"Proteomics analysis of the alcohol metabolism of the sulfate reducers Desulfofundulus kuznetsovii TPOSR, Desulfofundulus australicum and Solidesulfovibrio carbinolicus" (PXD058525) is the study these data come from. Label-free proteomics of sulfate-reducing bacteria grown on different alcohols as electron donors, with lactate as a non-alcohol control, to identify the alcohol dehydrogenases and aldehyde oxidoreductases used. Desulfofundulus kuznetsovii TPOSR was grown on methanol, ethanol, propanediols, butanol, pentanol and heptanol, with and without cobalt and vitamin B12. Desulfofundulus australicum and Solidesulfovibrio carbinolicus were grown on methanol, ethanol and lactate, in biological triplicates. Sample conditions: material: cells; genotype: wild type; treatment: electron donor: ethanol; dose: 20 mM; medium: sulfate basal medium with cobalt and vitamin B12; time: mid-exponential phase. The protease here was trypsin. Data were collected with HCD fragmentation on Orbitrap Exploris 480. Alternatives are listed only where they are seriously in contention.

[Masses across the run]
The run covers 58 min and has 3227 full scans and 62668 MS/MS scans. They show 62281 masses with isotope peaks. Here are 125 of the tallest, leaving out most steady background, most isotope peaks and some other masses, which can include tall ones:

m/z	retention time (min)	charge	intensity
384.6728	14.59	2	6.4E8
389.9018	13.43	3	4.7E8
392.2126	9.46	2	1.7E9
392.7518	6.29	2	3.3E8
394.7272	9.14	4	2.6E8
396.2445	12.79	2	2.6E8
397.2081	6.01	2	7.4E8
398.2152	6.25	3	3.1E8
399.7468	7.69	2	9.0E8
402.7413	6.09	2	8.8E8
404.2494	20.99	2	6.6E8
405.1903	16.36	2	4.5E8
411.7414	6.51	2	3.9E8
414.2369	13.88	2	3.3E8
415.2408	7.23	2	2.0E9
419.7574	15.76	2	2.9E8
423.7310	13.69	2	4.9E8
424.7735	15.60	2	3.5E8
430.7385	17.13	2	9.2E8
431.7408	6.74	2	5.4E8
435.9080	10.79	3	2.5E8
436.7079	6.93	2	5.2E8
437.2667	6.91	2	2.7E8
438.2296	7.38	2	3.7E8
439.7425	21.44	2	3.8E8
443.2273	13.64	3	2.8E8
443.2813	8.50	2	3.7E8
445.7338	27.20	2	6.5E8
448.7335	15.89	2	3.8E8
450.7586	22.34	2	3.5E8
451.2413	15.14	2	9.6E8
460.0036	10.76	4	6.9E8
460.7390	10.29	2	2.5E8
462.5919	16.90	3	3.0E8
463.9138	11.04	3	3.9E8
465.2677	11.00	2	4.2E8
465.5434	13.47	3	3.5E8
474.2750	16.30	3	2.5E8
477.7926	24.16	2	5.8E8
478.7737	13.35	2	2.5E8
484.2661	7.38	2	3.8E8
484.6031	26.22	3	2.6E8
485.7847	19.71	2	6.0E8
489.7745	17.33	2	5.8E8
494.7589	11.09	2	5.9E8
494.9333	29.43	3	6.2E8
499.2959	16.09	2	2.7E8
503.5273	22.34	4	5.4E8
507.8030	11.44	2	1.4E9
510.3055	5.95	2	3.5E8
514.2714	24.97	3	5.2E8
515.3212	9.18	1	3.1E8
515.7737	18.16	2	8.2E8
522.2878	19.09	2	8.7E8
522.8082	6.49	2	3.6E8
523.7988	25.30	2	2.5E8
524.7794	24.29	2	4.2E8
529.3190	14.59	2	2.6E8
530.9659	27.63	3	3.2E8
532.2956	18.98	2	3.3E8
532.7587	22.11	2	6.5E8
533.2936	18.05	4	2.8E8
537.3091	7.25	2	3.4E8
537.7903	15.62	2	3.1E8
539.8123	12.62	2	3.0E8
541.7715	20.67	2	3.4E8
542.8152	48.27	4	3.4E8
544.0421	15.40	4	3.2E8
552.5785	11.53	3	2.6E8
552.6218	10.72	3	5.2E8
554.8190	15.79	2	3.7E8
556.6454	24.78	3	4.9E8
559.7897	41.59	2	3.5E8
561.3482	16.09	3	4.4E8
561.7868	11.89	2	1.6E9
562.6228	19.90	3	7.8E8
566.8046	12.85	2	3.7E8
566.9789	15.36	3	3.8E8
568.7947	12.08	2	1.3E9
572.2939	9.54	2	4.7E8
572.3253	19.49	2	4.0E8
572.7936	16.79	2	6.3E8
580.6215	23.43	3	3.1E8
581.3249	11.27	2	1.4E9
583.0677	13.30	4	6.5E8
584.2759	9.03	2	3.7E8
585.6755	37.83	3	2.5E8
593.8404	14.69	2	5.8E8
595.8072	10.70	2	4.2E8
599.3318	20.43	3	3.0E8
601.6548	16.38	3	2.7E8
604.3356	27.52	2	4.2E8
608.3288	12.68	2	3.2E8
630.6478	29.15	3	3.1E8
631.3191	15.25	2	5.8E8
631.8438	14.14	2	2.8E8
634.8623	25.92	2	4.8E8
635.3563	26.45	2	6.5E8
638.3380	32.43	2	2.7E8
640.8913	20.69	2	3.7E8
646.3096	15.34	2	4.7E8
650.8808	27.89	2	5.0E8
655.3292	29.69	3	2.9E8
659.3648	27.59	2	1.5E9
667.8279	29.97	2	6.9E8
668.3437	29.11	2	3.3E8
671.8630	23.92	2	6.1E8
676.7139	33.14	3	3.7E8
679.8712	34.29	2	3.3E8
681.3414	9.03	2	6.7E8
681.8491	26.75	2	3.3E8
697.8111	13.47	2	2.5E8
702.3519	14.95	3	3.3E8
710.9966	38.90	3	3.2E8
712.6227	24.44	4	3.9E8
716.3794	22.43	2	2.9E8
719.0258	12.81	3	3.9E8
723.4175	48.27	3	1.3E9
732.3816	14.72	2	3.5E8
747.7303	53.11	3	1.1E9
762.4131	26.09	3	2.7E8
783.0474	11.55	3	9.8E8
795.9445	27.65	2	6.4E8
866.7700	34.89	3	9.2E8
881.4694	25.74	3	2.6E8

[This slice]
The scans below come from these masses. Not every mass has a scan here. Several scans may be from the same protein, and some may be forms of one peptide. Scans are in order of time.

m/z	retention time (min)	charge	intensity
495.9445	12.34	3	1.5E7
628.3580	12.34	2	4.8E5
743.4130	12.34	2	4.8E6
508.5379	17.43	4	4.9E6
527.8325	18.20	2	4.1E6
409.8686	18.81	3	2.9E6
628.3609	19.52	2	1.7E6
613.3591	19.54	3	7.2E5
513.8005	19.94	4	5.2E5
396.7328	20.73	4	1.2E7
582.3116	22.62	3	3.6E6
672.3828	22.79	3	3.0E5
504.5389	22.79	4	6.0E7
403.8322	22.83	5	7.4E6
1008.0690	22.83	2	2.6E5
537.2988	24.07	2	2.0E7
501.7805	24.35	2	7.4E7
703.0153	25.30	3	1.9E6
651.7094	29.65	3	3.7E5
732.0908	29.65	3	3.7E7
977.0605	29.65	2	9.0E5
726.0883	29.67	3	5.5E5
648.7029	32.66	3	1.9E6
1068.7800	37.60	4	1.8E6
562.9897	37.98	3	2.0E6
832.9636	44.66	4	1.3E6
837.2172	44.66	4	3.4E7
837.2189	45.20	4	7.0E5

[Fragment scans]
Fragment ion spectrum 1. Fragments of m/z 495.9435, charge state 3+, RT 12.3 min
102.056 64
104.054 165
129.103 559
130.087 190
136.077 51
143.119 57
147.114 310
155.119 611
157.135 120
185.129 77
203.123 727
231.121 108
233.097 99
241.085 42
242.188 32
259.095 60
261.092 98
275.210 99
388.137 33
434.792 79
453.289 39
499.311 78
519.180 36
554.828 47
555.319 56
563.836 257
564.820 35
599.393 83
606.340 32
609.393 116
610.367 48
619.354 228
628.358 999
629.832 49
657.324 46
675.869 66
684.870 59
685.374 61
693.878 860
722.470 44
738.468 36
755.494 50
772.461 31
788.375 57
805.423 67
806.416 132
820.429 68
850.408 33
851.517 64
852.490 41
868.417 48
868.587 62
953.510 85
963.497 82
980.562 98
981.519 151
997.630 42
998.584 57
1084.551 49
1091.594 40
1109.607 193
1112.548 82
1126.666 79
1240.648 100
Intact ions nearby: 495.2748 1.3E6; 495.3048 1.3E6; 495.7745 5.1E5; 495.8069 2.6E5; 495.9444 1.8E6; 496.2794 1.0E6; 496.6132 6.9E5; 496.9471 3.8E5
Putative IDs:
* VMEEEIRPNLKK: 0.99
Assignments: y10++ = 628.358 | y11++ = 693.878 | a2 = 203.123 | y1-H2O = 129.103 | y1 = 147.114 | y9++ = 563.836 | y10-H2O++ = 619.354 | y1-NH3 = 130.087 | imm M = 104.054 | internal ME-CO = 233.097 | y2 = 275.210 | internal ME = 261.092 | y5 = 599.393 | y9 = 1126.666 | y7++ = 434.792 | y8++ = 499.311 | imm E = 102.056 | y11-H2O++ isotope = 685.374 | internal EE = 259.095 | y11-H2O++ = 684.870 | y9-NH3++ = 555.319 | y6 = 755.494 | y9-H2O++ = 554.828 | internal EE-H2O = 241.085 | y8 = 997.630 | internal PNLK = 453.289 | internal MEEE = 519.180 | y6-NH3 = 738.468 | internal EEE = 388.137 | internal LK = 242.188

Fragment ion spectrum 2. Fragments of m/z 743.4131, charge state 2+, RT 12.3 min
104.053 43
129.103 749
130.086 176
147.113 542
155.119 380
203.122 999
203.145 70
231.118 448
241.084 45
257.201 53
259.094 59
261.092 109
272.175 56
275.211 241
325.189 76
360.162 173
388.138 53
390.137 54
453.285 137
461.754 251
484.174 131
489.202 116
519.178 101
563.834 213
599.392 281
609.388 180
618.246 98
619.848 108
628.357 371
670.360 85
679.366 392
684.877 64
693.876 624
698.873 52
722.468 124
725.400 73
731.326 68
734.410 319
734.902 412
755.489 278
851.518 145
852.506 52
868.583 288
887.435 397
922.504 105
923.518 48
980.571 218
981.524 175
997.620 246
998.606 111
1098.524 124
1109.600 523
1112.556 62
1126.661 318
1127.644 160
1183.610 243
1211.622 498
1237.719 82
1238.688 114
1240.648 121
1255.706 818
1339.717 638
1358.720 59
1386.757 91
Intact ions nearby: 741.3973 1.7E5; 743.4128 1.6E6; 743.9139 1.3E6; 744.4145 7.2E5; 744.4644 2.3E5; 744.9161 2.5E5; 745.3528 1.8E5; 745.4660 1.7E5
The same neutral mass as scan 1, at another charge and at about the same time. Shared peaks include that scan's y2, y5, y6, y8, y9, y9++, y10++ and y11++.
Putative IDs:
* VMEEEIRPNLKK: 0.99
Assignments: a2 = 203.122 | y10 = 1255.706 | y1-H2O = 129.103 | b11 = 1339.717 | y11++ = 693.876 | y1 = 147.113 | b10 = 1211.622 | b2 = 231.118 | prec-NH3++ = 734.902 | b7 = 887.435 | y10++ = 628.357 | prec-H2O++ = 734.410 | y9 = 1126.661 | y7 = 868.583 | y5 = 599.392 | y6 = 755.489 | y8 = 997.620 | y2 = 275.211 | y9++ = 563.834 | y1-NH3 = 130.086 | b3 = 360.162 | internal PNLK = 453.285 | b9 = 1098.524 | b4 = 489.202 | y10-NH3 = 1238.688 | internal ME = 261.092 | y10-NH3++ = 619.848 | internal MEEE = 519.178 | b5 = 618.246 | y11 = 1386.757 | b11++ = 670.360 | internal PNL = 325.189 | b6 = 731.326 | y11-H2O++ = 684.877 | internal EE = 259.094 | internal MEE = 390.137 | y2-H2O = 257.201 | internal EEE = 388.138 | internal EE-H2O = 241.084 | imm M = 104.053

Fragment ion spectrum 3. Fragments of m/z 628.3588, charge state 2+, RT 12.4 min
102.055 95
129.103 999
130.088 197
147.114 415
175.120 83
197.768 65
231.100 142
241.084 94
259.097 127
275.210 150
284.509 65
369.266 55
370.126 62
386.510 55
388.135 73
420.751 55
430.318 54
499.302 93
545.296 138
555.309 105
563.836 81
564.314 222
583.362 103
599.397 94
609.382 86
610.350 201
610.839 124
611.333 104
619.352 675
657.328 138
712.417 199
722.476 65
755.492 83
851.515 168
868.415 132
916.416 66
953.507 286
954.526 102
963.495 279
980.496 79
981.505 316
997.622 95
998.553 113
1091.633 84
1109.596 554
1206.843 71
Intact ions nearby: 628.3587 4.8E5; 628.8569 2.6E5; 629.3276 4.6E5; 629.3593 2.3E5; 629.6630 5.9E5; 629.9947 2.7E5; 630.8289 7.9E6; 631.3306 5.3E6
Compared with scan 1, this peptide measures about 230.11 Da lighter. The two peak together, so the shorter may have broken off the longer in the ion source. The peaks in common include scan 1's y1, y2, y5, y6, y8, y8++ and y9++.
Putative IDs:
* EEEIRPNLKK: 0.99
Assignments: y1-H2O = 129.103 | prec-H2O++ = 619.352 | b9 = 1109.596 | y1 = 147.114 | b8 = 981.505 | a8 = 953.507 | b8-H2O = 963.495 | y1-NH3 = 130.088 | y2 = 275.210 | a2 = 231.100 | b5 = 657.328 | b7 = 868.415 | b2 = 259.097 | b9++ = 555.309 | a1 = 102.055 | y8 = 997.622 | b2-H2O = 241.084 | y5 = 599.397 | y8++ = 499.302 | y6 = 755.492 | y9++ = 563.836 | b3 = 388.135 | b3-H2O = 370.126

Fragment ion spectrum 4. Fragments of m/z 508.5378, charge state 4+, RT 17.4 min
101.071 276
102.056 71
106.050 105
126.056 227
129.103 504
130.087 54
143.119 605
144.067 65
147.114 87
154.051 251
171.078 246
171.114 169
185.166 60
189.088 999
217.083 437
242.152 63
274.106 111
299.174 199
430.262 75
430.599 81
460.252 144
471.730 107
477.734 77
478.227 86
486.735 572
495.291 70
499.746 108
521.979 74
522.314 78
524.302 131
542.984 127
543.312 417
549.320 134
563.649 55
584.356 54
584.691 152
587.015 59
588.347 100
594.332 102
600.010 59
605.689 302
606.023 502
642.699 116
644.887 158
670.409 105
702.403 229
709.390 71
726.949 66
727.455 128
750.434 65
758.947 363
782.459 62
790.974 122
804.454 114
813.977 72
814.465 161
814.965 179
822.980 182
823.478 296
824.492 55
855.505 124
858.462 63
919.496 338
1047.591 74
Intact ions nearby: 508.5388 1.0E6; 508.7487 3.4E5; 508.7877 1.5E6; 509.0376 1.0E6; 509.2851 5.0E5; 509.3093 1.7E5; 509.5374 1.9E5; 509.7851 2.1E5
Putative IDs:
* SEGLQLDLKKPLDKM[+15.9949]TAK: 0.99
Assignments: a2 = 189.088 | y1-H2O = 129.103 | y16+++ isotope = 606.023 | b2 = 217.083 | y13++ = 758.947 | y8 = 919.496 | y16+++ = 605.689 | y14++ isotope = 823.478 | imm Q = 101.071 | y12++ = 702.403 | internal GLQ = 299.174 | y14++ = 822.980 | y14-NH3++ isotope = 814.965 | y14-NH3++ = 814.465 | y11++ = 644.887 | y8++ = 460.252 | y9++ = 524.302 | y14-CH4SO++ = 790.974 | b3 = 274.106 | y12-CH4SO++ = 670.409 | y5 = 594.332 | y10++ = 588.347 | y1 = 147.114 | y11+++ isotope = 430.599 | y11+++ = 430.262 | y9 = 1047.591 | y14-H2O++ = 813.977 | imm E = 102.056 | y13-CH4SO++ = 726.949 | y13-NH3++ = 750.434 | y1-NH3 = 130.087

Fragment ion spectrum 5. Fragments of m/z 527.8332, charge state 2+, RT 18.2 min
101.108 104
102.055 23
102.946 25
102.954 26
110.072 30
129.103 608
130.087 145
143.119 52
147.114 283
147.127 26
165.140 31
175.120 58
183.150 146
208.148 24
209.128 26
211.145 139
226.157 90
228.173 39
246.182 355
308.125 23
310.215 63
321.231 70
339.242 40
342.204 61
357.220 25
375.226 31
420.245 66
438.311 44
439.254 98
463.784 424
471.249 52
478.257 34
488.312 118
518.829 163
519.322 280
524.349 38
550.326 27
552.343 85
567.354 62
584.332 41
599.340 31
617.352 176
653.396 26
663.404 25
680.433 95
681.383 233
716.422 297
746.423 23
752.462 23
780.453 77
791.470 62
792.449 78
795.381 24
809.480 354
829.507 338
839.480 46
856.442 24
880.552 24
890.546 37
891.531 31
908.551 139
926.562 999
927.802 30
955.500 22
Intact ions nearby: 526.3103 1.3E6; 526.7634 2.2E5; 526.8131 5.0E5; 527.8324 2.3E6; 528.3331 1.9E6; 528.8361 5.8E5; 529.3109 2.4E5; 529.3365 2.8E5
Putative IDs:
* KPLVELEVK: 0.99
Assignments: y8 = 926.562 | y1-H2O = 129.103 | y8++ = 463.784 | y2 = 246.182 | b7 = 809.480 | y7 = 829.507 | y6 = 716.422 | y1 = 147.114 | prec-NH3++ = 519.322 | internal PLVELE = 681.383 | y5 = 617.352 | prec-H2O++ = 518.829 | y1-NH3 = 130.087 | b4-NH3++ = 211.145 | b8 = 908.551 | y4 = 488.312 | a1 = 101.108 | b6 = 680.433 | b2 = 226.157 | internal PLVEL = 552.343 | b7-NH3 = 792.449 | b3-H2O = 321.231 | internal PLV = 310.215 | b7-H2O = 791.470 | b5 = 567.354 | internal LVE = 342.204 | internal VELE = 471.249 | b4 = 438.311 | b3 = 339.242 | y2-H2O = 228.173 | b8-H2O = 890.546 | b8-NH3 = 891.531 | y3 = 375.226 | y5-H2O = 599.340 | b5-NH3 = 550.326 | b2-NH3 = 209.128 | a8 = 880.552 | b2-H2O = 208.148 | imm E = 102.055

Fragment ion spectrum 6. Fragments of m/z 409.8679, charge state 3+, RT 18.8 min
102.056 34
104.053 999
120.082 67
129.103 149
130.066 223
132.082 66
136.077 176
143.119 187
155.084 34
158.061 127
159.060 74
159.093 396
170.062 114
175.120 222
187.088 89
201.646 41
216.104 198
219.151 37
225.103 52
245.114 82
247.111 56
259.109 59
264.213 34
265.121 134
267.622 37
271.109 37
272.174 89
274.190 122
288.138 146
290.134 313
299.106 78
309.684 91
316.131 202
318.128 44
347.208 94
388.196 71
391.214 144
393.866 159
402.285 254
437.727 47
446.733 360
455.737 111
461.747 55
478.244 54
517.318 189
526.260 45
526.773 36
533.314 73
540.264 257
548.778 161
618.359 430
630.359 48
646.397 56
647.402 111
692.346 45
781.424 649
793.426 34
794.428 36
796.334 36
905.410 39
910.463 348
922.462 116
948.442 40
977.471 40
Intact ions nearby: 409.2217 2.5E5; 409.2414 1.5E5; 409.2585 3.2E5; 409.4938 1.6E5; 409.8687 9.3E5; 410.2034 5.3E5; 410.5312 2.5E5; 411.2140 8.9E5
Putative IDs:
* MWEYTDKVR: 0.99
Assignments: imm M = 104.053 | y6 = 781.424 | y5 = 618.359 | imm W = 159.093 | y7-H2O++ = 446.733 | y7 = 910.463 | a2 = 290.134 | y8-NH3++ = 540.264 | y3 = 402.285 | y1 = 175.120 | internal WE = 316.131 | y4 = 517.318 | imm Y = 136.077 | y8++ = 548.778 | internal WE-CO = 288.138 | y6++ = 391.214 | internal YT = 265.121 | y2 = 274.190 | y7++ = 455.737 | y5++ = 309.684 | internal YT-H2O = 247.111 | b2 = 318.128 | y3++ = 201.646 | imm E = 102.056

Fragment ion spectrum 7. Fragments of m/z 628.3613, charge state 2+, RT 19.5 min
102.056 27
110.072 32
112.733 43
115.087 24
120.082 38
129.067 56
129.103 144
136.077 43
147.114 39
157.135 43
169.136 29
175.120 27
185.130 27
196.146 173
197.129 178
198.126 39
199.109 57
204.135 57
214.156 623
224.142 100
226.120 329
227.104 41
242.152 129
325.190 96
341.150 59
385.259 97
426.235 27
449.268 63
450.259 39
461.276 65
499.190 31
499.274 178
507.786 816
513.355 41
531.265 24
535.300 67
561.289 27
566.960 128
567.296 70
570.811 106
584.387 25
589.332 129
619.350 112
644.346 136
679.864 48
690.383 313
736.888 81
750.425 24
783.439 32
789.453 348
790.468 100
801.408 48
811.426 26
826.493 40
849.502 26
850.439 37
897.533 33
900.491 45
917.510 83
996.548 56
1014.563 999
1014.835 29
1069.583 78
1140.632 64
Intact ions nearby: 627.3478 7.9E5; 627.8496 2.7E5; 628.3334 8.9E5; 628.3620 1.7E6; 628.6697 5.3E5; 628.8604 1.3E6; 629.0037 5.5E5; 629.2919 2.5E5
Putative IDs:
* QIPQVTGASGLGK: 0.99
Assignments: y11 = 1014.563 | y11++ = 507.786 | a2 = 214.156 | y9 = 789.453 | internal PQ = 226.120 | y8 = 690.383 | y11-NH3++ = 499.274 | y1-H2O = 129.103 | y7 = 589.332 | b2 = 242.152 | prec-H2O++ = 619.350 | b2-H2O = 224.142 | internal PQV = 325.190 | y10 = 917.510 | y5 = 461.276 | y2 = 204.135 | internal GA = 129.067 | y11-H2O = 996.548 | y10-NH3 = 900.491 | y1 = 147.114 | internal PQ-CO = 198.126 | internal PQVT = 426.235
Another precursor seems to contribute: LAPENAFAGDAGGQAKPLR (3+, m/z 628.33): y1 = 175.120 | b2 = 185.130 | y3 = 385.259 | y4 = 513.355 | y8 = 826.493 | y9 = 897.533 | y11 = 1069.583

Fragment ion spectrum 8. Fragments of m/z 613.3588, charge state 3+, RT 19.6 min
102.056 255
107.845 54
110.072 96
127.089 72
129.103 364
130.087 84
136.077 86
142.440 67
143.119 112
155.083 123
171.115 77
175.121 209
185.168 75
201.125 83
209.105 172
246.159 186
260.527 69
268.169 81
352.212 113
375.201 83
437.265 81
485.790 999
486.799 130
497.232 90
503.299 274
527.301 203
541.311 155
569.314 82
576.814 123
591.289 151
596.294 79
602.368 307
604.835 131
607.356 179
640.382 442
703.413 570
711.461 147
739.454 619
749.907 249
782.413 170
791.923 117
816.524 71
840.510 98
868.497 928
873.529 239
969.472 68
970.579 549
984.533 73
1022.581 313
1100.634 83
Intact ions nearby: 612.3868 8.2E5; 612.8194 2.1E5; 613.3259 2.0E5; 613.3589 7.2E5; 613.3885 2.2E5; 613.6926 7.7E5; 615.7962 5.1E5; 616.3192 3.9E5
Putative IDs:
* RLQELVEPGITVKEAR: 0.99
Assignments: y9++ = 485.790 | b7 = 868.497 | b6 = 739.454 | y6 = 703.413 | y9 = 970.579 | b5 = 640.382 | b9 = 1022.581 | y5 = 602.368 | y4 = 503.299 | imm E = 102.056 | y8 = 873.529 | y1 = 175.121 | b4 = 527.301 | y2 = 246.159 | prec-H2O+++ = 607.356 | y10-H2O++ = 541.311 | a6 = 711.461 | internal PG = 155.083 | y6++ = 352.212 | internal GI-CO = 143.119 | internal TV = 201.125 | y3 = 375.201 | internal PGI = 268.169 | y8++ = 437.265 | internal GI = 171.115 | b2-NH3++ = 127.089

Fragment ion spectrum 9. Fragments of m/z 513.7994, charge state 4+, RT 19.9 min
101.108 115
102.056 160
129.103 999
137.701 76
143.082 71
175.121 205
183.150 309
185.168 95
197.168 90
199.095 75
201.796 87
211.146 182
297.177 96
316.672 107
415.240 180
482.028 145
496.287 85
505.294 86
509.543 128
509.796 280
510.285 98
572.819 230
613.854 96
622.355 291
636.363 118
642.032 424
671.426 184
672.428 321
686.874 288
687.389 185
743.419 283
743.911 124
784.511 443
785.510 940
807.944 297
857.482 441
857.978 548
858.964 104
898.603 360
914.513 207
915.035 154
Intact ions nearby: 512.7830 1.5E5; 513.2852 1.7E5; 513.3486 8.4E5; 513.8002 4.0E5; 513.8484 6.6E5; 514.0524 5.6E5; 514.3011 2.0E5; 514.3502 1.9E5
Putative IDs:
* KPLVELEVKRPMTNLER: 0.99
Assignments: y14++ isotope = 857.978 | y14++ = 857.482 | y16+++ = 642.032 | y13++ = 807.944 | y10++ = 622.355 | y11++ = 686.874 | y12++ = 743.419 | prec-NH3++++ isotope = 509.796 | y9++ = 572.819 | y1 = 175.121 | b4-NH3++ = 211.146 | y10+++ = 415.240 | imm E = 102.056 | prec-NH3++++ = 509.543 | a1 = 101.108 | y5++ = 316.672

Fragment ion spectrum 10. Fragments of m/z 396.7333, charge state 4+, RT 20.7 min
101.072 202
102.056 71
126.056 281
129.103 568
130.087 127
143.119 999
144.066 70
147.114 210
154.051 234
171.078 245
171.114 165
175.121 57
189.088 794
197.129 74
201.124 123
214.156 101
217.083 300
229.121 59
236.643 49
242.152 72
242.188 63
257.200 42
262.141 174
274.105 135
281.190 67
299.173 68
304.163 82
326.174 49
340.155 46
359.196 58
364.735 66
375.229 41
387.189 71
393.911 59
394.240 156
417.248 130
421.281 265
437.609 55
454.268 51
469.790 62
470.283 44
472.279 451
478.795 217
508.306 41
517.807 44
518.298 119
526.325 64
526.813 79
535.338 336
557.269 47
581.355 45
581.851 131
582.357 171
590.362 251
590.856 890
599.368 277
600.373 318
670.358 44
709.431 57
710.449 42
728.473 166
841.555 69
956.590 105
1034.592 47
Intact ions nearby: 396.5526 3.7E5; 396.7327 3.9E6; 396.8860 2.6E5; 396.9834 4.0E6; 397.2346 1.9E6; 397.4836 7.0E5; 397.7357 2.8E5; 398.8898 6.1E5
Relative to scan 4, the neutral mass is about 447.22 Da lighter. The peaks in common include scan 4's b2, b3 and y1. Moved by the same mass, divided by the ion's charge: scan 4's y8 to 472.279 (y4 here), y8++ to 236.643 (y4++ here), y9 to 600.373 (y5 here), y10++ to 364.735 (y6++ here), y11++ to 421.281 (y7++ here).
Putative IDs:
* SEGLQLDLKKPLDK: 0.99
Assignments: internal GL-CO = 143.119 | y10-NH3++ = 590.856 | a2 = 189.088 | y1-H2O = 129.103 | y4 = 472.279 | y9++ = 535.338 | y5 = 600.373 | b2 = 217.083 | y10++ = 599.368 | y7++ = 421.281 | y10-H2O++ = 590.362 | y8++ = 478.795 | y1 = 147.114 | imm Q = 101.072 | y2 = 262.141 | y6 = 728.473 | internal GL = 171.114 | b3 = 274.105 | y1-NH3 = 130.087 | internal LD-CO = 201.124 | y8 = 956.590 | internal LQ-CO = 214.156 | internal LQ = 242.152 | imm E = 102.056 | b4 = 387.189 | y7 = 841.555 | internal GLQ = 299.173 | y7+++ = 281.190 | y6++ = 364.735 | internal LK = 242.188 | y8-H2O++ = 469.790 | internal LD = 229.121 | a4 = 359.196 | y11+++ = 437.609 | y4-H2O = 454.268 | y4++ = 236.643 | internal PLD = 326.174 | y8-NH3++ = 470.283 | internal KK = 257.200 | y3 = 375.229

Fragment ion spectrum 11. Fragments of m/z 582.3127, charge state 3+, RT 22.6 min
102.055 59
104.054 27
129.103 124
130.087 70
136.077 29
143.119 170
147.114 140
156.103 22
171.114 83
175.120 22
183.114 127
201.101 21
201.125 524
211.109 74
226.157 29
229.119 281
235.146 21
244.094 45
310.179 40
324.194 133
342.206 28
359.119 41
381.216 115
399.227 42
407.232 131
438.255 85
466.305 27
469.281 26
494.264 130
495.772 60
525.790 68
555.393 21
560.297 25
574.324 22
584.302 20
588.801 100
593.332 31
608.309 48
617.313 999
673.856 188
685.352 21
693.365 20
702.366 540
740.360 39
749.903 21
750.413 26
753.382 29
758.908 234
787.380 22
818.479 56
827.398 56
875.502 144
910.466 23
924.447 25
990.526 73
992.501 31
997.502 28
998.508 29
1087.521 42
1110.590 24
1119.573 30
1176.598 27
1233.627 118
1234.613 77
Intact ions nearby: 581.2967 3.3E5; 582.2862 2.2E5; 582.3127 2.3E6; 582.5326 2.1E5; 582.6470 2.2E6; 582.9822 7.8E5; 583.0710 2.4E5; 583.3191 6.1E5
Putative IDs:
* EVLGIGGEDGPKVSPYK: 0.99
Assignments: y12++ = 617.313 | y14++ = 702.366 | a2 = 201.125 | b2 = 229.119 | y15++ = 758.908 | y13++ = 673.856 | internal LG-CO = 143.119 | y8 = 875.502 | y1 = 147.114 | b3-H2O = 324.194 | y3 = 407.232 | y4 = 494.264 | y1-H2O = 129.103 | y12 = 1233.627 | b4-H2O = 381.216 | y11++ = 588.801 | y8++ = 438.255 | internal LG = 171.114 | b2-H2O = 211.109 | y9 = 990.526 | y1-NH3 = 130.087 | y9++ = 495.772 | a1 = 102.055 | y7 = 818.479 | y12-H2O++ = 608.309 | internal GGE = 244.094 | b4 = 399.227 | internal GGED = 359.119 | y2 = 310.179 | y5 = 593.332 | y10 = 1119.573 | internal PK = 226.157 | imm Y = 136.077 | b3 = 342.206 | y11 = 1176.598 | y10++ = 560.297 | y15-H2O++ = 749.903 | y14-H2O++ = 693.365

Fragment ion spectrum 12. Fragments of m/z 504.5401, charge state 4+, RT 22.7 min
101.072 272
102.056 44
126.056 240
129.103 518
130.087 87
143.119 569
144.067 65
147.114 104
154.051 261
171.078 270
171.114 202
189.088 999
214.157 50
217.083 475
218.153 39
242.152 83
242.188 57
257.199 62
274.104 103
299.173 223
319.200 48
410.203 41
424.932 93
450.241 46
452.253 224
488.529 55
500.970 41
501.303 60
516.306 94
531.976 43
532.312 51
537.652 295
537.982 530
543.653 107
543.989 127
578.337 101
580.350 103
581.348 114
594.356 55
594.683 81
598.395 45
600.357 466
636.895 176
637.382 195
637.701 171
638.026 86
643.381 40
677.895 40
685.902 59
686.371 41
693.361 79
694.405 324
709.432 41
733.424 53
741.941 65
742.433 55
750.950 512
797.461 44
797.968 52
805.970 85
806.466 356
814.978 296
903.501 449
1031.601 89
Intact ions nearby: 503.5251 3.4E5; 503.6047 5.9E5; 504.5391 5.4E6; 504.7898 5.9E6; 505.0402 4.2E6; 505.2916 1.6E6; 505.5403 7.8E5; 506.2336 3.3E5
Against scan 4, the neutral mass is about 15.99 Da lighter. The peaks in common include that scan's b2, b3 and y1. Shifted by that mass, divided by the ion's charge: scan 4's y5 to 578.337, y8 to 903.501, y8++ to 452.253, y9 to 1031.601, y9++ to 516.306.
Putative IDs:
* SEGLQLDLKKPLDKMTAK: 0.99
Assignments: a2 = 189.088 | internal GL-CO = 143.119 | y1-H2O = 129.103 | y13++ = 750.950 | b2 = 217.083 | y16+++ = 600.357 | y8 = 903.501 | y14-NH3++ = 806.466 | y12++ = 694.405 | y14++ = 814.978 | imm Q = 101.072 | y8++ = 452.253 | internal GLQ = 299.173 | internal GL = 171.114 | y11++ = 636.895 | y14+++ isotope = 543.989 | y15+++ = 581.348 | y14+++ = 543.653 | y1 = 147.114 | y10++ = 580.350 | b3 = 274.104 | y5 = 578.337 | y9++ = 516.306 | y11+++ = 424.932 | y9 = 1031.601 | y1-NH3 = 130.087 | y14-H2O++ = 805.970 | internal LQ = 242.152 | y6 = 693.361 | y13-H2O++ = 741.941 | internal KK = 257.199 | y13+++ isotope = 501.303 | y12-NH3++ = 685.902 | internal LK = 242.188 | y13-NH3++ = 742.433 | internal LQ-CO = 214.157 | y3 = 319.200 | y4 = 450.241 | imm E = 102.056 | y13+++ = 500.970 | y2 = 218.153

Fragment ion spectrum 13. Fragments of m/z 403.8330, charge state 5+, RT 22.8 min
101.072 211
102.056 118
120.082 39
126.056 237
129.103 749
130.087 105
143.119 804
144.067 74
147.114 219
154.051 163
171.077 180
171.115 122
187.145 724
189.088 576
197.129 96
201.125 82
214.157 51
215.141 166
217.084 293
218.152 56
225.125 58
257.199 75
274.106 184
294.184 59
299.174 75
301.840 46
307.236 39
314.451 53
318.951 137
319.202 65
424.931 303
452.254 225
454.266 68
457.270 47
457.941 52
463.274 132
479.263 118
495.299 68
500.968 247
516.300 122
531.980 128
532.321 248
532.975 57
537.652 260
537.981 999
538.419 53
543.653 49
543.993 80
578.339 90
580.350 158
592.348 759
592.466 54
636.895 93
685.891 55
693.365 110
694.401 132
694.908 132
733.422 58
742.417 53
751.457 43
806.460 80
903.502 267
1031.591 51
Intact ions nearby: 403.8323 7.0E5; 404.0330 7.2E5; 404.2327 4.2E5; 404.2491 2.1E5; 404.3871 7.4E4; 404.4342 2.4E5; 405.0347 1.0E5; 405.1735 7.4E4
The same neutral mass as scan 12, in a different charge state and at about the same time. Shared peaks include scan 12's y9, y9++, y10++, y11++, y11+++, y12++, y13+++ and y14+++.
Putative IDs:
* SEGLQLDLKKPLDKMTAK: 0.99
Assignments: y1-H2O = 129.103 | a2 = 189.088 | y11+++ = 424.931 | b2 = 217.084 | y8 = 903.502 | y13+++ = 500.968 | y8++ = 452.254 | y1 = 147.114 | imm Q = 101.072 | b3 = 274.106 | y10++ = 580.350 | y12+++ = 463.274 | y12++ isotope = 694.908 | y12++ = 694.401 | y9++ = 516.300 | imm E = 102.056 | y6 = 693.365 | y1-NH3 = 130.087 | y11++ = 636.895 | y5 = 578.339 | y2-NH3 = 201.125 | y14-NH3++ = 806.460 | internal GLQ = 299.174 | internal KPLD = 454.266 | y3 = 319.202 | y2 = 218.152 | y12-NH3++ = 685.891 | y9 = 1031.591 | y14+++ = 543.653 | y8+++ = 301.840

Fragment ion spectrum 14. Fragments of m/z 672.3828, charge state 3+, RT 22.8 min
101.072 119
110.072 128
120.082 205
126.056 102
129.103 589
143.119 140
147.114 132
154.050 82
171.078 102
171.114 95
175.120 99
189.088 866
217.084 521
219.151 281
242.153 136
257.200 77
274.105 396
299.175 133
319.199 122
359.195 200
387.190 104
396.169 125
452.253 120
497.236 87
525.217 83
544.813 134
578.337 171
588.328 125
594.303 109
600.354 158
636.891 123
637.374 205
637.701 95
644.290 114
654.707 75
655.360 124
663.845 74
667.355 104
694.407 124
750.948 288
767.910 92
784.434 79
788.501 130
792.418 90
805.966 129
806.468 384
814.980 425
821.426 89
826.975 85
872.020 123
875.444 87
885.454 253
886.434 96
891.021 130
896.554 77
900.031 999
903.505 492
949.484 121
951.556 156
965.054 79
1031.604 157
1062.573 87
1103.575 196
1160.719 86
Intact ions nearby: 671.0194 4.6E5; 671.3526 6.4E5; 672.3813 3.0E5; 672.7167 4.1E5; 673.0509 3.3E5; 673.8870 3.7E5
Same neutral mass as scan 13, in a different charge state and at about the same time. Recurring here: scan 13's y1, y3, y5, y8, y8++, y9, y11++ and y12++.
Putative IDs:
* SEGLQLDLKKPLDKMTAK: 0.99
Assignments: y16++ = 900.031 | a2 = 189.088 | y1-H2O = 129.103 | b2 = 217.084 | y8 = 903.505 | y14++ = 814.980 | b3 = 274.105 | y14-NH3++ = 806.468 | y13++ = 750.948 | a4 = 359.195 | y5 = 578.337 | y16+++ = 600.354 | y9 = 1031.604 | internal GL-CO = 143.119 | internal LQ = 242.153 | internal GLQ = 299.175 | y1 = 147.114 | y16-H2O++ = 891.021 | y14-H2O++ = 805.966 | y12++ = 694.407 | y11++ = 636.891 | y3 = 319.199 | y8++ = 452.253 | imm Q = 101.072 | b4 = 387.190 | internal GL = 171.114 | b5-H2O = 497.236 | internal KK = 257.200

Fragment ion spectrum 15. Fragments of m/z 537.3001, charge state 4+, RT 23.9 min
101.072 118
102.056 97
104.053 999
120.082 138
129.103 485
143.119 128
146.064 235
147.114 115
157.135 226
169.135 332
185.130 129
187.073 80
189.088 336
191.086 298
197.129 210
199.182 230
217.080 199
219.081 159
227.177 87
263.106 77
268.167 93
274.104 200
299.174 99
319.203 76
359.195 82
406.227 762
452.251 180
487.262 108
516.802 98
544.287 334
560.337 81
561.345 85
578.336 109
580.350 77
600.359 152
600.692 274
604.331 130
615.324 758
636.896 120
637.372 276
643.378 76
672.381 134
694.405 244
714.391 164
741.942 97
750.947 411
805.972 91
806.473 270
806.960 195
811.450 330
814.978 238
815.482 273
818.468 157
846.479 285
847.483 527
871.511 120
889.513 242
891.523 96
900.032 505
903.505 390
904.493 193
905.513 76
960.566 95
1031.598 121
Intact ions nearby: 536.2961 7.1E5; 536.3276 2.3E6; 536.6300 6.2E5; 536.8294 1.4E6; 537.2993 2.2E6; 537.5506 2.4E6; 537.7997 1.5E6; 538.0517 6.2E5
Against scan 12, this peptide measures about 131.04 Da heavier. Recurring here: scan 12's y8++, y9, y10++, y11++, y12++, y13++, y14++ and y16+++.
Putative IDs:
* MSEGLQLDLKKPLDKMTAK: 0.99
Assignments: imm M = 104.053 | y16++ = 900.032 | y1-H2O = 129.103 | y13++ = 750.947 | y8 = 903.505 | a2 = 191.086 | y16+++ isotope = 600.692 | y14++ isotope = 815.482 | y14-NH3++ = 806.473 | y12++ = 694.405 | y14++ = 814.978 | internal SEG = 274.104 | y8++ = 452.251 | b2 = 219.081 | y16+++ = 600.359 | y18+++ = 672.381 | y9 = 1031.598 | y15++ = 871.511 | y11++ = 636.896 | imm Q = 101.072 | y1 = 147.114 | y5 = 578.336 | internal GLQ = 299.174 | imm E = 102.056 | y13-H2O++ = 741.942 | y16-NH3++ = 891.523 | y14-H2O++ = 805.972 | y10++ = 580.350 | y3 = 319.203 | y17+++ = 643.378

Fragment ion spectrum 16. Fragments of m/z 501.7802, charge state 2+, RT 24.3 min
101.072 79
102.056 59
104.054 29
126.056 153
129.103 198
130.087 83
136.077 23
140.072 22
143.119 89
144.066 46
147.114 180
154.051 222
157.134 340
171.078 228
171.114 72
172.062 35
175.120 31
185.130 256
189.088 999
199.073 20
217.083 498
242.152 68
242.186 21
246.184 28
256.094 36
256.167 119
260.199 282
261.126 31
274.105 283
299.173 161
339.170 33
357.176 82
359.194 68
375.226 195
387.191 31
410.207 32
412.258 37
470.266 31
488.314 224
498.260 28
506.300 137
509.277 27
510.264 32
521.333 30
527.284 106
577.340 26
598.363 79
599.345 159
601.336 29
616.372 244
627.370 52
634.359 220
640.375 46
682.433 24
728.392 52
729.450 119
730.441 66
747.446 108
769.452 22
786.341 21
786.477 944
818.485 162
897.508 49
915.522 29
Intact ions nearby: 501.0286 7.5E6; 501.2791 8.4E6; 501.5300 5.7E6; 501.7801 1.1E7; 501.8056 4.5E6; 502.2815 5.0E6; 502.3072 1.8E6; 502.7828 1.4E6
Against scan 10, this peptide measures about 581.36 Da lighter. Shared peaks include scan 10's b2, b3, b4 and y1. Moved by the same mass: scan 10's y7 to 260.199 (y2 here), y8 to 375.226 (y3 here).
Putative IDs:
* SEGLQLDLK: 0.99
Assignments: a2 = 189.088 | y7 = 786.477 | b2 = 217.083 | b3 = 274.105 | y2 = 260.199 | y5 = 616.372 | y4 = 488.314 | y1-H2O = 129.103 | y3 = 375.226 | y1 = 147.114 | internal GLQ = 299.173 | y5-NH3 = 599.345 | y6 = 729.450 | internal GL-CO = 143.119 | y1-NH3 = 130.087 | y5-H2O = 598.363 | imm Q = 101.072 | internal GL = 171.114 | a4 = 359.194 | internal LQ = 242.152 | imm E = 102.056 | y8-H2O = 897.508 | internal GLQL = 412.258 | b3-H2O = 256.094 | internal LQLD = 470.266 | b4 = 387.191 | y8 = 915.522 | y7-NH3 = 769.452 | y2-H2O = 242.186 | b2-H2O = 199.073
Another precursor seems to contribute: ALALGAPYVK (2+, m/z 501.81): b2 = 185.130 | y2 = 246.184 | b3 = 256.167 | y4 = 506.300 | y5 = 577.340 | y6 = 634.359 | y7 = 747.446 | y8 = 818.485

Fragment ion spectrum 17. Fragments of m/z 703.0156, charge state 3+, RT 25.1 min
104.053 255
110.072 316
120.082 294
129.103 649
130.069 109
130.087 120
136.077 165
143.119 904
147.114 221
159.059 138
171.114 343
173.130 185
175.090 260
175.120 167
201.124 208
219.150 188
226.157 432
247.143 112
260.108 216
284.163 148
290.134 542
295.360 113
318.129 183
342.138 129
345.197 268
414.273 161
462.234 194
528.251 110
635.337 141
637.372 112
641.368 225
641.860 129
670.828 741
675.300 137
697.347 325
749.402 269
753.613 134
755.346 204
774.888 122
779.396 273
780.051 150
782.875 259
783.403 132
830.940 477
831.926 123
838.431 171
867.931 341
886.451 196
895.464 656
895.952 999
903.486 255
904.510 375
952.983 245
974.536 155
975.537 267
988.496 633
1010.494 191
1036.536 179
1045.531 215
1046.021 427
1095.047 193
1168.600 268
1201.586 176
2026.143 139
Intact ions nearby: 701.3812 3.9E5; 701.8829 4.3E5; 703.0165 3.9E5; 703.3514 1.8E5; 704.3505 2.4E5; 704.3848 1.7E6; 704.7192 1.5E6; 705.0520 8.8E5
Relative to scan 6, this peptide measures about 879.44 Da heavier. Recurring here: that scan's b2 and y1. Moved by the same mass, divided by the ion's charge: that scan's y3++ to 641.368 (y10++ here), y5++ to 749.402 (y12++ here), y6++ to 830.940 (y13++ here), y7++ to 895.464 (y14++ here), y8++ to 988.496 (y15++ here).
Putative IDs:
* MWEYTDKVRDHFLNPR: 0.90
Assignments: y14++ = 895.464 | y15++ = 988.496 | a2 = 290.134 | y13++ = 830.940 | prec-NH3+++ = 697.347 | imm H = 110.072 | imm F = 120.082 | y12++ = 749.402 | imm M = 104.053 | y10++ = 641.368 | y14-H2O++ = 886.451 | b2 = 318.129 | y8-H2O = 1036.536 | y1 = 175.120 | imm Y = 136.077

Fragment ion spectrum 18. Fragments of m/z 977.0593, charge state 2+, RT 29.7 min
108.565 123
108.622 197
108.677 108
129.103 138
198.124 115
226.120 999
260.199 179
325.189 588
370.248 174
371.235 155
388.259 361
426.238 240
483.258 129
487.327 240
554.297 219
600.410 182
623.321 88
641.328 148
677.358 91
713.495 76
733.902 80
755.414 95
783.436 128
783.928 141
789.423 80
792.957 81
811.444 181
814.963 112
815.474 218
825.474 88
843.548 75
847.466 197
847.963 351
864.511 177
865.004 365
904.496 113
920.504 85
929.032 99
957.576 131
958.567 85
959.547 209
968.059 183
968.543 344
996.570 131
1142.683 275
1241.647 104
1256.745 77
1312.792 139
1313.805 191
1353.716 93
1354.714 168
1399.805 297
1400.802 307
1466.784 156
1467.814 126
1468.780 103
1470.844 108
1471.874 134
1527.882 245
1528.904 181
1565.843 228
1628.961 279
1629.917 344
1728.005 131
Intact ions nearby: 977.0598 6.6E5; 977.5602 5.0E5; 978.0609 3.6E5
Putative IDs:
* PQVTGASGLGKDELLVQIK: 0.99
Assignments: b2 = 226.120 | b3 = 325.189 | y3 = 388.259 | b17++ isotope = 847.963 | prec-NH3++ = 968.543 | y10 = 1142.683 | y15 = 1527.882 | b4 = 426.238 | y4 = 487.327 | b6 = 554.297 | b17++ = 847.466 | y12 isotope = 1313.805 | prec-H2O++ = 968.059 | y5 = 600.410 | b9 = 811.444 | y2 = 260.199 | y17++ = 864.511 | y3-H2O = 370.248 | b15 = 1466.784 | y3-NH3 = 371.235 | b7 = 641.328 | y12 = 1312.792 | y1-H2O = 129.103 | y17 = 1728.005 | y8 = 957.576 | b5 = 483.258 | b16++ = 783.436 | a2 = 198.124 | y16++ = 814.963 | y14 = 1470.844 | b14 = 1353.716 | b14++ = 677.358 | b7-H2O = 623.321 | b15++ = 733.902 | y6 = 713.495

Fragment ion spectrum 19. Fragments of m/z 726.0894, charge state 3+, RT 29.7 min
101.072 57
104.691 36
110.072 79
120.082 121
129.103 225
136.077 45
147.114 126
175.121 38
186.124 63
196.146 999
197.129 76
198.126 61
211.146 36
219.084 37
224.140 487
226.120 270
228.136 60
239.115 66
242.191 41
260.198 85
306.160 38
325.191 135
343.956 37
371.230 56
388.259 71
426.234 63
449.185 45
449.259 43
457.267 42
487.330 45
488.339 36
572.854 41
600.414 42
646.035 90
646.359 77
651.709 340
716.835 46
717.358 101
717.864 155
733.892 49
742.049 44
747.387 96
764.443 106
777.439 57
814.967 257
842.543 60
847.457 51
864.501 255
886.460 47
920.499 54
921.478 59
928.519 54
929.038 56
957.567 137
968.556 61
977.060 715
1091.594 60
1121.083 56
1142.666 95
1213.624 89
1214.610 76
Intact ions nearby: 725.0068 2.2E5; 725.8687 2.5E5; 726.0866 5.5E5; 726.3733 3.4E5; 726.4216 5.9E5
Putative IDs: no peptide assigned

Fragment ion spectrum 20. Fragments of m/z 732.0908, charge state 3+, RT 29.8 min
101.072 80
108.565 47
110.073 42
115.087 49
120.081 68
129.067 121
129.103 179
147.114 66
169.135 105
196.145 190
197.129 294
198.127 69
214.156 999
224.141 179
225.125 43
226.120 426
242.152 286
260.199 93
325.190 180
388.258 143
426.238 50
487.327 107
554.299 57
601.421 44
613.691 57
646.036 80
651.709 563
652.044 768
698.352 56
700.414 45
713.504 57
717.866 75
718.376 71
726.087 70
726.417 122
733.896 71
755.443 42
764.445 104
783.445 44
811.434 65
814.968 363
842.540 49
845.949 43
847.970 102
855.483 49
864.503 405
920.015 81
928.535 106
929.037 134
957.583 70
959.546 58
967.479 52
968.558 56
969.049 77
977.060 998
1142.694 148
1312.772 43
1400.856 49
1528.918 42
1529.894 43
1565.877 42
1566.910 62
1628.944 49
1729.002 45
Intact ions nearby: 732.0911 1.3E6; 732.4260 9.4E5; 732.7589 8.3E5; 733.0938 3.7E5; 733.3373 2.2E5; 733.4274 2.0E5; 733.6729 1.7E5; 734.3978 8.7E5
Against scan 18, the neutral mass is about 241.15 Da heavier. The two peak together, so the shorter may have broken off the longer in the ion source. Shared peaks include scan 18's y2, y3, y4, y6, y10, y16++ and y17++.
Putative IDs:
* QIPQVTGASGLGKDELLVQIK: 0.99
Assignments: a2 = 214.156 | y19++ = 977.060 | y19+++ isotope = 652.044 | y19+++ = 651.709 | internal PQ = 226.120 | y17++ = 864.503 | y16++ = 814.968 | b2 = 242.152 | internal PQV = 325.190 | y1-H2O = 129.103 | b2-H2O = 224.141 | y10 = 1142.694 | y3 = 388.258 | y18++ isotope = 929.037 | prec-NH3+++ = 726.417 | internal GA = 129.067 | y4 = 487.327 | y18++ = 928.535 | y15++ = 764.445 | y2 = 260.199 | y18-NH3++ = 920.015 | a1 = 101.072 | prec-H2O+++ = 726.087 | internal PQ-CO = 198.127 | y1 = 147.114 | internal PQVTGA = 554.299 | y6 = 713.504 | internal PQVT = 426.238 | y16 = 1628.944 | y7 = 842.540 | y13++ = 700.414 | b2-NH3 = 225.125 | y15-H2O++ = 755.443

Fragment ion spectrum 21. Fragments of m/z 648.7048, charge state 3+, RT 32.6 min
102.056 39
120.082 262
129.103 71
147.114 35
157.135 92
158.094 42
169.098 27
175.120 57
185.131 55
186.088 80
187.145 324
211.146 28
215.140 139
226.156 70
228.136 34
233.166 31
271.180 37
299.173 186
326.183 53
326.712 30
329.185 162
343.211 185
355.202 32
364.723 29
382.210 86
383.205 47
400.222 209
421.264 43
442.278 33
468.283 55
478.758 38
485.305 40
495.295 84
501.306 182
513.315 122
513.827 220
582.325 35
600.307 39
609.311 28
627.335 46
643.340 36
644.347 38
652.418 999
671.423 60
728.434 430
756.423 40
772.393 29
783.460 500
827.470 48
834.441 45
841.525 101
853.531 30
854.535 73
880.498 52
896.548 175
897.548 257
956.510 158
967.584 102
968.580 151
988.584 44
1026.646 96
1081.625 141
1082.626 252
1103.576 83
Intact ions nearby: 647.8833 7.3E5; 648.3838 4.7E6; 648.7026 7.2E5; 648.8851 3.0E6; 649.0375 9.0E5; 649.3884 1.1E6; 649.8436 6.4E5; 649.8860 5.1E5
Putative IDs:
* ALTNKDIAEFLGGLPKEK: 0.98
Assignments: y7 = 728.434 | imm F = 120.082 | b4 = 400.222 | y4 = 501.306 | b9 = 956.510 | y8 = 841.525 | a2 = 157.135 | b4-H2O = 382.210 | b10 = 1103.576 | y1-H2O = 129.103 | y6 = 671.423 | internal LPKE = 468.283 | b2 = 185.131 | y16++ = 880.498 | b8 = 827.470 | y9 = 988.584 | y8++ = 421.264 | b7 = 756.423 | imm E = 102.056 | b9++ = 478.758 | b6 = 643.340 | y1 = 147.114 | internal LGG = 228.136 | internal PKE = 355.202 | y7++ = 364.723
Another precursor seems to contribute: TLNALMPLVPAR (2+, m/z 648.38): y1 = 175.120 | b2 = 215.140 | b3 = 329.185 | y3 = 343.211 | y4 = 442.278 | b6 = 644.347 | y6 = 652.418 | y7 = 783.460 | y8 = 896.548 | y9 = 967.584 | y10 = 1081.625

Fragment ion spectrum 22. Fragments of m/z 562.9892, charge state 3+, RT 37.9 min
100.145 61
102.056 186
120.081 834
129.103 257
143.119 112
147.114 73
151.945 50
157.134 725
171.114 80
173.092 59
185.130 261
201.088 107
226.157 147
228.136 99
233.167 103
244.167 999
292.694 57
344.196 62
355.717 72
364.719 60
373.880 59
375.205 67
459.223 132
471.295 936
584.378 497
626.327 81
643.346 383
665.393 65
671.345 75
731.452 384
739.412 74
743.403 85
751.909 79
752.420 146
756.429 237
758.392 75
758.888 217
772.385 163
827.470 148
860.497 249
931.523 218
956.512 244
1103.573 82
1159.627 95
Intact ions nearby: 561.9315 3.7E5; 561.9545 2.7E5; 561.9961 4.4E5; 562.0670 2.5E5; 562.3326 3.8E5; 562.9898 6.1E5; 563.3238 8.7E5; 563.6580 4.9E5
Relative to scan 21, this peptide measures about 257.15 Da lighter. Recurring here: scan 21's b2, b6, b7, b8, b9, b10 and y1. Shifted by that mass, divided by the ion's charge: that scan's y4 to 244.167 (y2 here), y7 to 471.295 (y5 here), y8 to 584.378 (y6 here), y8++ to 292.694 (y6++ here), y9 to 731.452 (y7 here).
Putative IDs:
* ALTNKDIAEFLGGLPK: 0.99
Assignments: y2 = 244.167 | y5 = 471.295 | imm F = 120.081 | a2 = 157.134 | y6 = 584.378 | y7 = 731.452 | b6 = 643.346 | b2 = 185.130 | y1-H2O = 129.103 | y8 = 860.497 | b9 = 956.512 | b7 = 756.429 | y9 = 931.523 | imm E = 102.056 | b8 = 827.470 | y2-H2O = 226.157 | internal TNKD = 459.223 | internal LG-CO = 143.119 | internal AE = 201.088 | internal LGG = 228.136 | y11 = 1159.627 | y14-NH3++ = 743.403 | b10 = 1103.573 | b6-NH3 = 626.327 | internal LG = 171.114 | y14++ = 751.909 | b7-NH3 = 739.412 | y1 = 147.114 | internal FLGG = 375.205 | internal TNK = 344.196 | internal AE-CO = 173.092 | y6++ = 292.694

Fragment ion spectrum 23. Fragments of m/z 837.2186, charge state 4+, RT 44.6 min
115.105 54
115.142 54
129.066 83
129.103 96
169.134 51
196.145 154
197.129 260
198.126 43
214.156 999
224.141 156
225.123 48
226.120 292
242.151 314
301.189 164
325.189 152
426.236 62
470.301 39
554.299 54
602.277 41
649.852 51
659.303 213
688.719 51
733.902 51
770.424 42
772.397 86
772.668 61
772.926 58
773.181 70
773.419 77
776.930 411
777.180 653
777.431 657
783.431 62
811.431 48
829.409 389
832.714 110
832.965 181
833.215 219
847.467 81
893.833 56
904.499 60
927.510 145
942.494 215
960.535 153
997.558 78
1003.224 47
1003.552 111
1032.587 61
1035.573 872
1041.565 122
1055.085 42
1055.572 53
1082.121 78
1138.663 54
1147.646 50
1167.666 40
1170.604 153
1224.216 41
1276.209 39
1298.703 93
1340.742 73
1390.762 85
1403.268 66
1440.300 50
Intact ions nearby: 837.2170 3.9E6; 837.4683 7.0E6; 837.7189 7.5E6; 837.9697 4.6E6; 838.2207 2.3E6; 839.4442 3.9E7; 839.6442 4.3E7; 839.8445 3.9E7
Compared with scan 20, the neutral mass is about 1151.59 Da heavier. Shared peaks include that scan's b2. Moved by the same mass, divided by the ion's charge: scan 20's y1 to 1298.703 (y13 here), y13++ to 1276.209 (y25++ here), y16++ to 1390.762 (y28++ here), y17++ to 1440.300 (y29++ here), y19+++ to 1035.573 (y31+++ here).
Putative IDs:
* QIPQVTGASGLGKDELLVQIKEVLGIGGEDGPK: 0.99
Assignments: a2 = 214.156 | y31+++ = 1035.573 | b8-H2O = 777.431 | y31++++ isotope = 777.180 | y31++++ = 776.930 | y9 = 829.409 | b2 = 242.151 | internal PQ = 226.120 | prec-NH3++++ isotope = 833.215 | y10 = 942.494 | y7 = 659.303 | prec-NH3++++ = 832.965 | y3 = 301.189 | b2-H2O = 224.141 | y29+++ = 960.535 | y12 = 1170.604 | internal PQV = 325.189 | y28+++ = 927.510 | y11 = 1041.565 | y30+++ isotope = 1003.552 | prec-H2O++++ = 832.714 | y1-H2O = 129.103 | y13 = 1298.703 | y28++ = 1390.762 | internal GA = 129.066 | y19++ = 997.558 | internal PQVT = 426.236 | y27+++ = 893.833 | internal PQVTGA = 554.299 | y13++ = 649.852 | y22++ = 1147.646 | y29++ = 1440.300 | b2-NH3 = 225.123 | y30+++ = 1003.224 | internal PQ-CO = 198.126 | y15++ = 770.424 | y20++ = 1055.085 | y6 = 602.277 | y25++ = 1276.209 | internal IKEV = 470.301

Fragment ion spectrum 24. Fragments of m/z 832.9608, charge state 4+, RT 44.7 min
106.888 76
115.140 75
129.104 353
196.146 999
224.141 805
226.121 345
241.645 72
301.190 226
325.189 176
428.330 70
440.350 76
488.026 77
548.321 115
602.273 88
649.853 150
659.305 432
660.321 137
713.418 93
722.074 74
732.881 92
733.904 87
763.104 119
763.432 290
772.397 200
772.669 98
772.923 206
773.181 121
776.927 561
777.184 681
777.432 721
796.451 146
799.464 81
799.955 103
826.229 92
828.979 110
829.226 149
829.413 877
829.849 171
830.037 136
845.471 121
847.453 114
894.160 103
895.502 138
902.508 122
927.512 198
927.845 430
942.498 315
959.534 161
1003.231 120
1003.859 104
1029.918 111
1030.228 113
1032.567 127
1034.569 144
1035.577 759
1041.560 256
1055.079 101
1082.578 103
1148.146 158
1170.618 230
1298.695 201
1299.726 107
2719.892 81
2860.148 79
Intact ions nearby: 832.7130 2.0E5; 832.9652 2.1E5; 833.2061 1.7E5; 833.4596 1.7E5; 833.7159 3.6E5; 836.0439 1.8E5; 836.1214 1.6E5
Against scan 23, this peptide measures about 17.03 Da lighter. The peaks in common include scan 23's y11, y12, y13, y13++, y20++, y28+++, y30+++ and y31+++.
Putative IDs:
* [-17.0265]-QIPQVTGASGLGKDELLVQIKEVLGIGGEDGPK: 0.99
Assignments: y9 = 829.413 | y31+++ = 1035.577 | y7 = 659.305 | y28+++ isotope = 927.845 | y1-H2O = 129.104 | y10 = 942.498 | b22+++ = 763.432 | y11 = 1041.560 | y12 = 1170.618 | y3 = 301.190 | y13 = 1298.695 | y8 = 772.397 | y28+++ = 927.512 | internal PQV = 325.189 | b19++ = 959.534 | y13++ = 649.853 | b23+++ = 796.451 | b18++ = 895.502 | y30+++ = 1003.231 | b9-H2O = 847.453 | y20++ = 1055.079 | b15++ = 732.881 | y6 = 602.273

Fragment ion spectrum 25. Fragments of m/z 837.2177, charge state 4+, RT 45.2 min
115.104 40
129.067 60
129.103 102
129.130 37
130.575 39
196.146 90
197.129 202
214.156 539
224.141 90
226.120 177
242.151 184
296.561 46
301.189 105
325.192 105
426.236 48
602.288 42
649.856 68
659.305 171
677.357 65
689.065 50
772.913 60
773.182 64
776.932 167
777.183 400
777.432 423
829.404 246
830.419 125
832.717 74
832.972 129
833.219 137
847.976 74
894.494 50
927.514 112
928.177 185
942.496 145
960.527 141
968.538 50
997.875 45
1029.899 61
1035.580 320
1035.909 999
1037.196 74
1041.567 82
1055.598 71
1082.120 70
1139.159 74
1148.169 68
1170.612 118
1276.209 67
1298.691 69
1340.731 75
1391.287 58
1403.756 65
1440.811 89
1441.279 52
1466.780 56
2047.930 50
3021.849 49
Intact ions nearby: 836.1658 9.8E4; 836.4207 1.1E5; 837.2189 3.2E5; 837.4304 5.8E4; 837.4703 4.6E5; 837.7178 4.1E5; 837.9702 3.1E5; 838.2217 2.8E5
Same precursor as scan 23. Shared peaks include that scan's y12, y13, y13++, y25++, y28+++, y29+++, y31+++ and y31++++.
Putative IDs:
* QIPQVTGASGLGKDELLVQIKEVLGIGGEDGPK: 0.90
Assignments: y31+++ isotope = 1035.909 | a2 = 214.156 | b8-H2O = 777.432 | y31++++ isotope = 777.183 | y31+++ = 1035.580 | y9 = 829.404 | b2 = 242.151 | internal PQ = 226.120 | y7 = 659.305 | y31++++ = 776.932 | y10 = 942.496 | y29+++ = 960.527 | prec-NH3++++ isotope = 833.219 | prec-NH3++++ = 832.972 | y12 = 1170.612 | y28+++ = 927.514 | y3 = 301.189 | internal PQV = 325.192 | y1-H2O = 129.103 | b2-H2O = 224.141 | y11 = 1041.567 | prec-H2O++++ = 832.717 | y13 = 1298.691 | y13++ = 649.856 | y25++ = 1276.209 | internal GA = 129.067 | internal PQVT = 426.236 | y6 = 602.288

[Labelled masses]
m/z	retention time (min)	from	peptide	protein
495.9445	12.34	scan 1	VMEEEIRPNLKK	nifU
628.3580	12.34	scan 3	EEEIRPNLKK	nifU
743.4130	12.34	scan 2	VMEEEIRPNLKK	nifU
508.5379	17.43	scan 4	SEGLQLDLKKPLDKM[+15.9949]TAK	Rho termination protein (A0A4P6HXV5)
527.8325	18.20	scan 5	KPLVELEVK	nifU
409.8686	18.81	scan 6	MWEYTDKVR	nifU
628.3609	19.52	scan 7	QIPQVTGASGLGK	Rho termination protein (A0A4P6HXV5)
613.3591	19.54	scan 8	RLQELVEPGITVKEAR	nifU
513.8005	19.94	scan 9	KPLVELEVKRPMTNLER	nifU
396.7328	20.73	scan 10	SEGLQLDLKKPLDK	Rho termination protein (A0A4P6HXV5)
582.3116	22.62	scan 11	EVLGIGGEDGPKVSPYK	Rho termination protein (A0A4P6HXV5)
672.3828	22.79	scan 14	SEGLQLDLKKPLDKMTAK	Rho termination protein (A0A4P6HXV5)
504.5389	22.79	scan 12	SEGLQLDLKKPLDKMTAK	Rho termination protein (A0A4P6HXV5)
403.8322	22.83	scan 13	SEGLQLDLKKPLDKMTAK	Rho termination protein (A0A4P6HXV5)
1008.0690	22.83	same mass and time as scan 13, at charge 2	SEGLQLDLKKPLDKMTAK	Rho termination protein (A0A4P6HXV5)
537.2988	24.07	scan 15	MSEGLQLDLKKPLDKMTAK	Rho termination protein (A0A4P6HXV5)
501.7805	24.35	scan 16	SEGLQLDLK	Rho termination protein (A0A4P6HXV5)
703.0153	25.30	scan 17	MWEYTDKVRDHFLNPR	nifU
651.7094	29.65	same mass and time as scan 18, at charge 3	PQVTGASGLGKDELLVQIK	Rho termination protein (A0A4P6HXV5)
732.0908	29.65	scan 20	QIPQVTGASGLGKDELLVQIK	Rho termination protein (A0A4P6HXV5)
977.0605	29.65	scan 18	PQVTGASGLGKDELLVQIK	Rho termination protein (A0A4P6HXV5)
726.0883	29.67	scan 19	unassigned	-
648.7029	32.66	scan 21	ALTNKDIAEFLGGLPKEK	nifU
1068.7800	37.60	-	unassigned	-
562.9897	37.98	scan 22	ALTNKDIAEFLGGLPK	nifU
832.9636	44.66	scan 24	[-17.0265]-QIPQVTGASGLGKDELLVQIKEVLGIGGEDGPK	Rho termination protein (A0A4P6HXV5)
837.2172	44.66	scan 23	QIPQVTGASGLGKDELLVQIKEVLGIGGEDGPK	Rho termination protein (A0A4P6HXV5)
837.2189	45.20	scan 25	QIPQVTGASGLGKDELLVQIKEVLGIGGEDGPK	Rho termination protein (A0A4P6HXV5)

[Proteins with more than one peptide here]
- Scans 1, 2, 3, 5, 6, 8, 9, 17, 21 and 22: 9 peptides of Nitrogen fixation protein NifU (nifU, A0A4P6HJT1, Solidesulfovibrio carbinolicus). These scans cover residues 1-16, 85-102, 192-208, 215-226 and 266-281 of its 281 residues.
- Scans 4, 7, 10, 11, 12, 13, 14, 15, 16, 18, 20, 23, 24 and 25: 9 peptides of Rho termination protein (C3Y92_02105, A0A4P6HXV5, Solidesulfovibrio carbinolicus). These scans cover residues 1-19 and 28-65 of its 114 residues.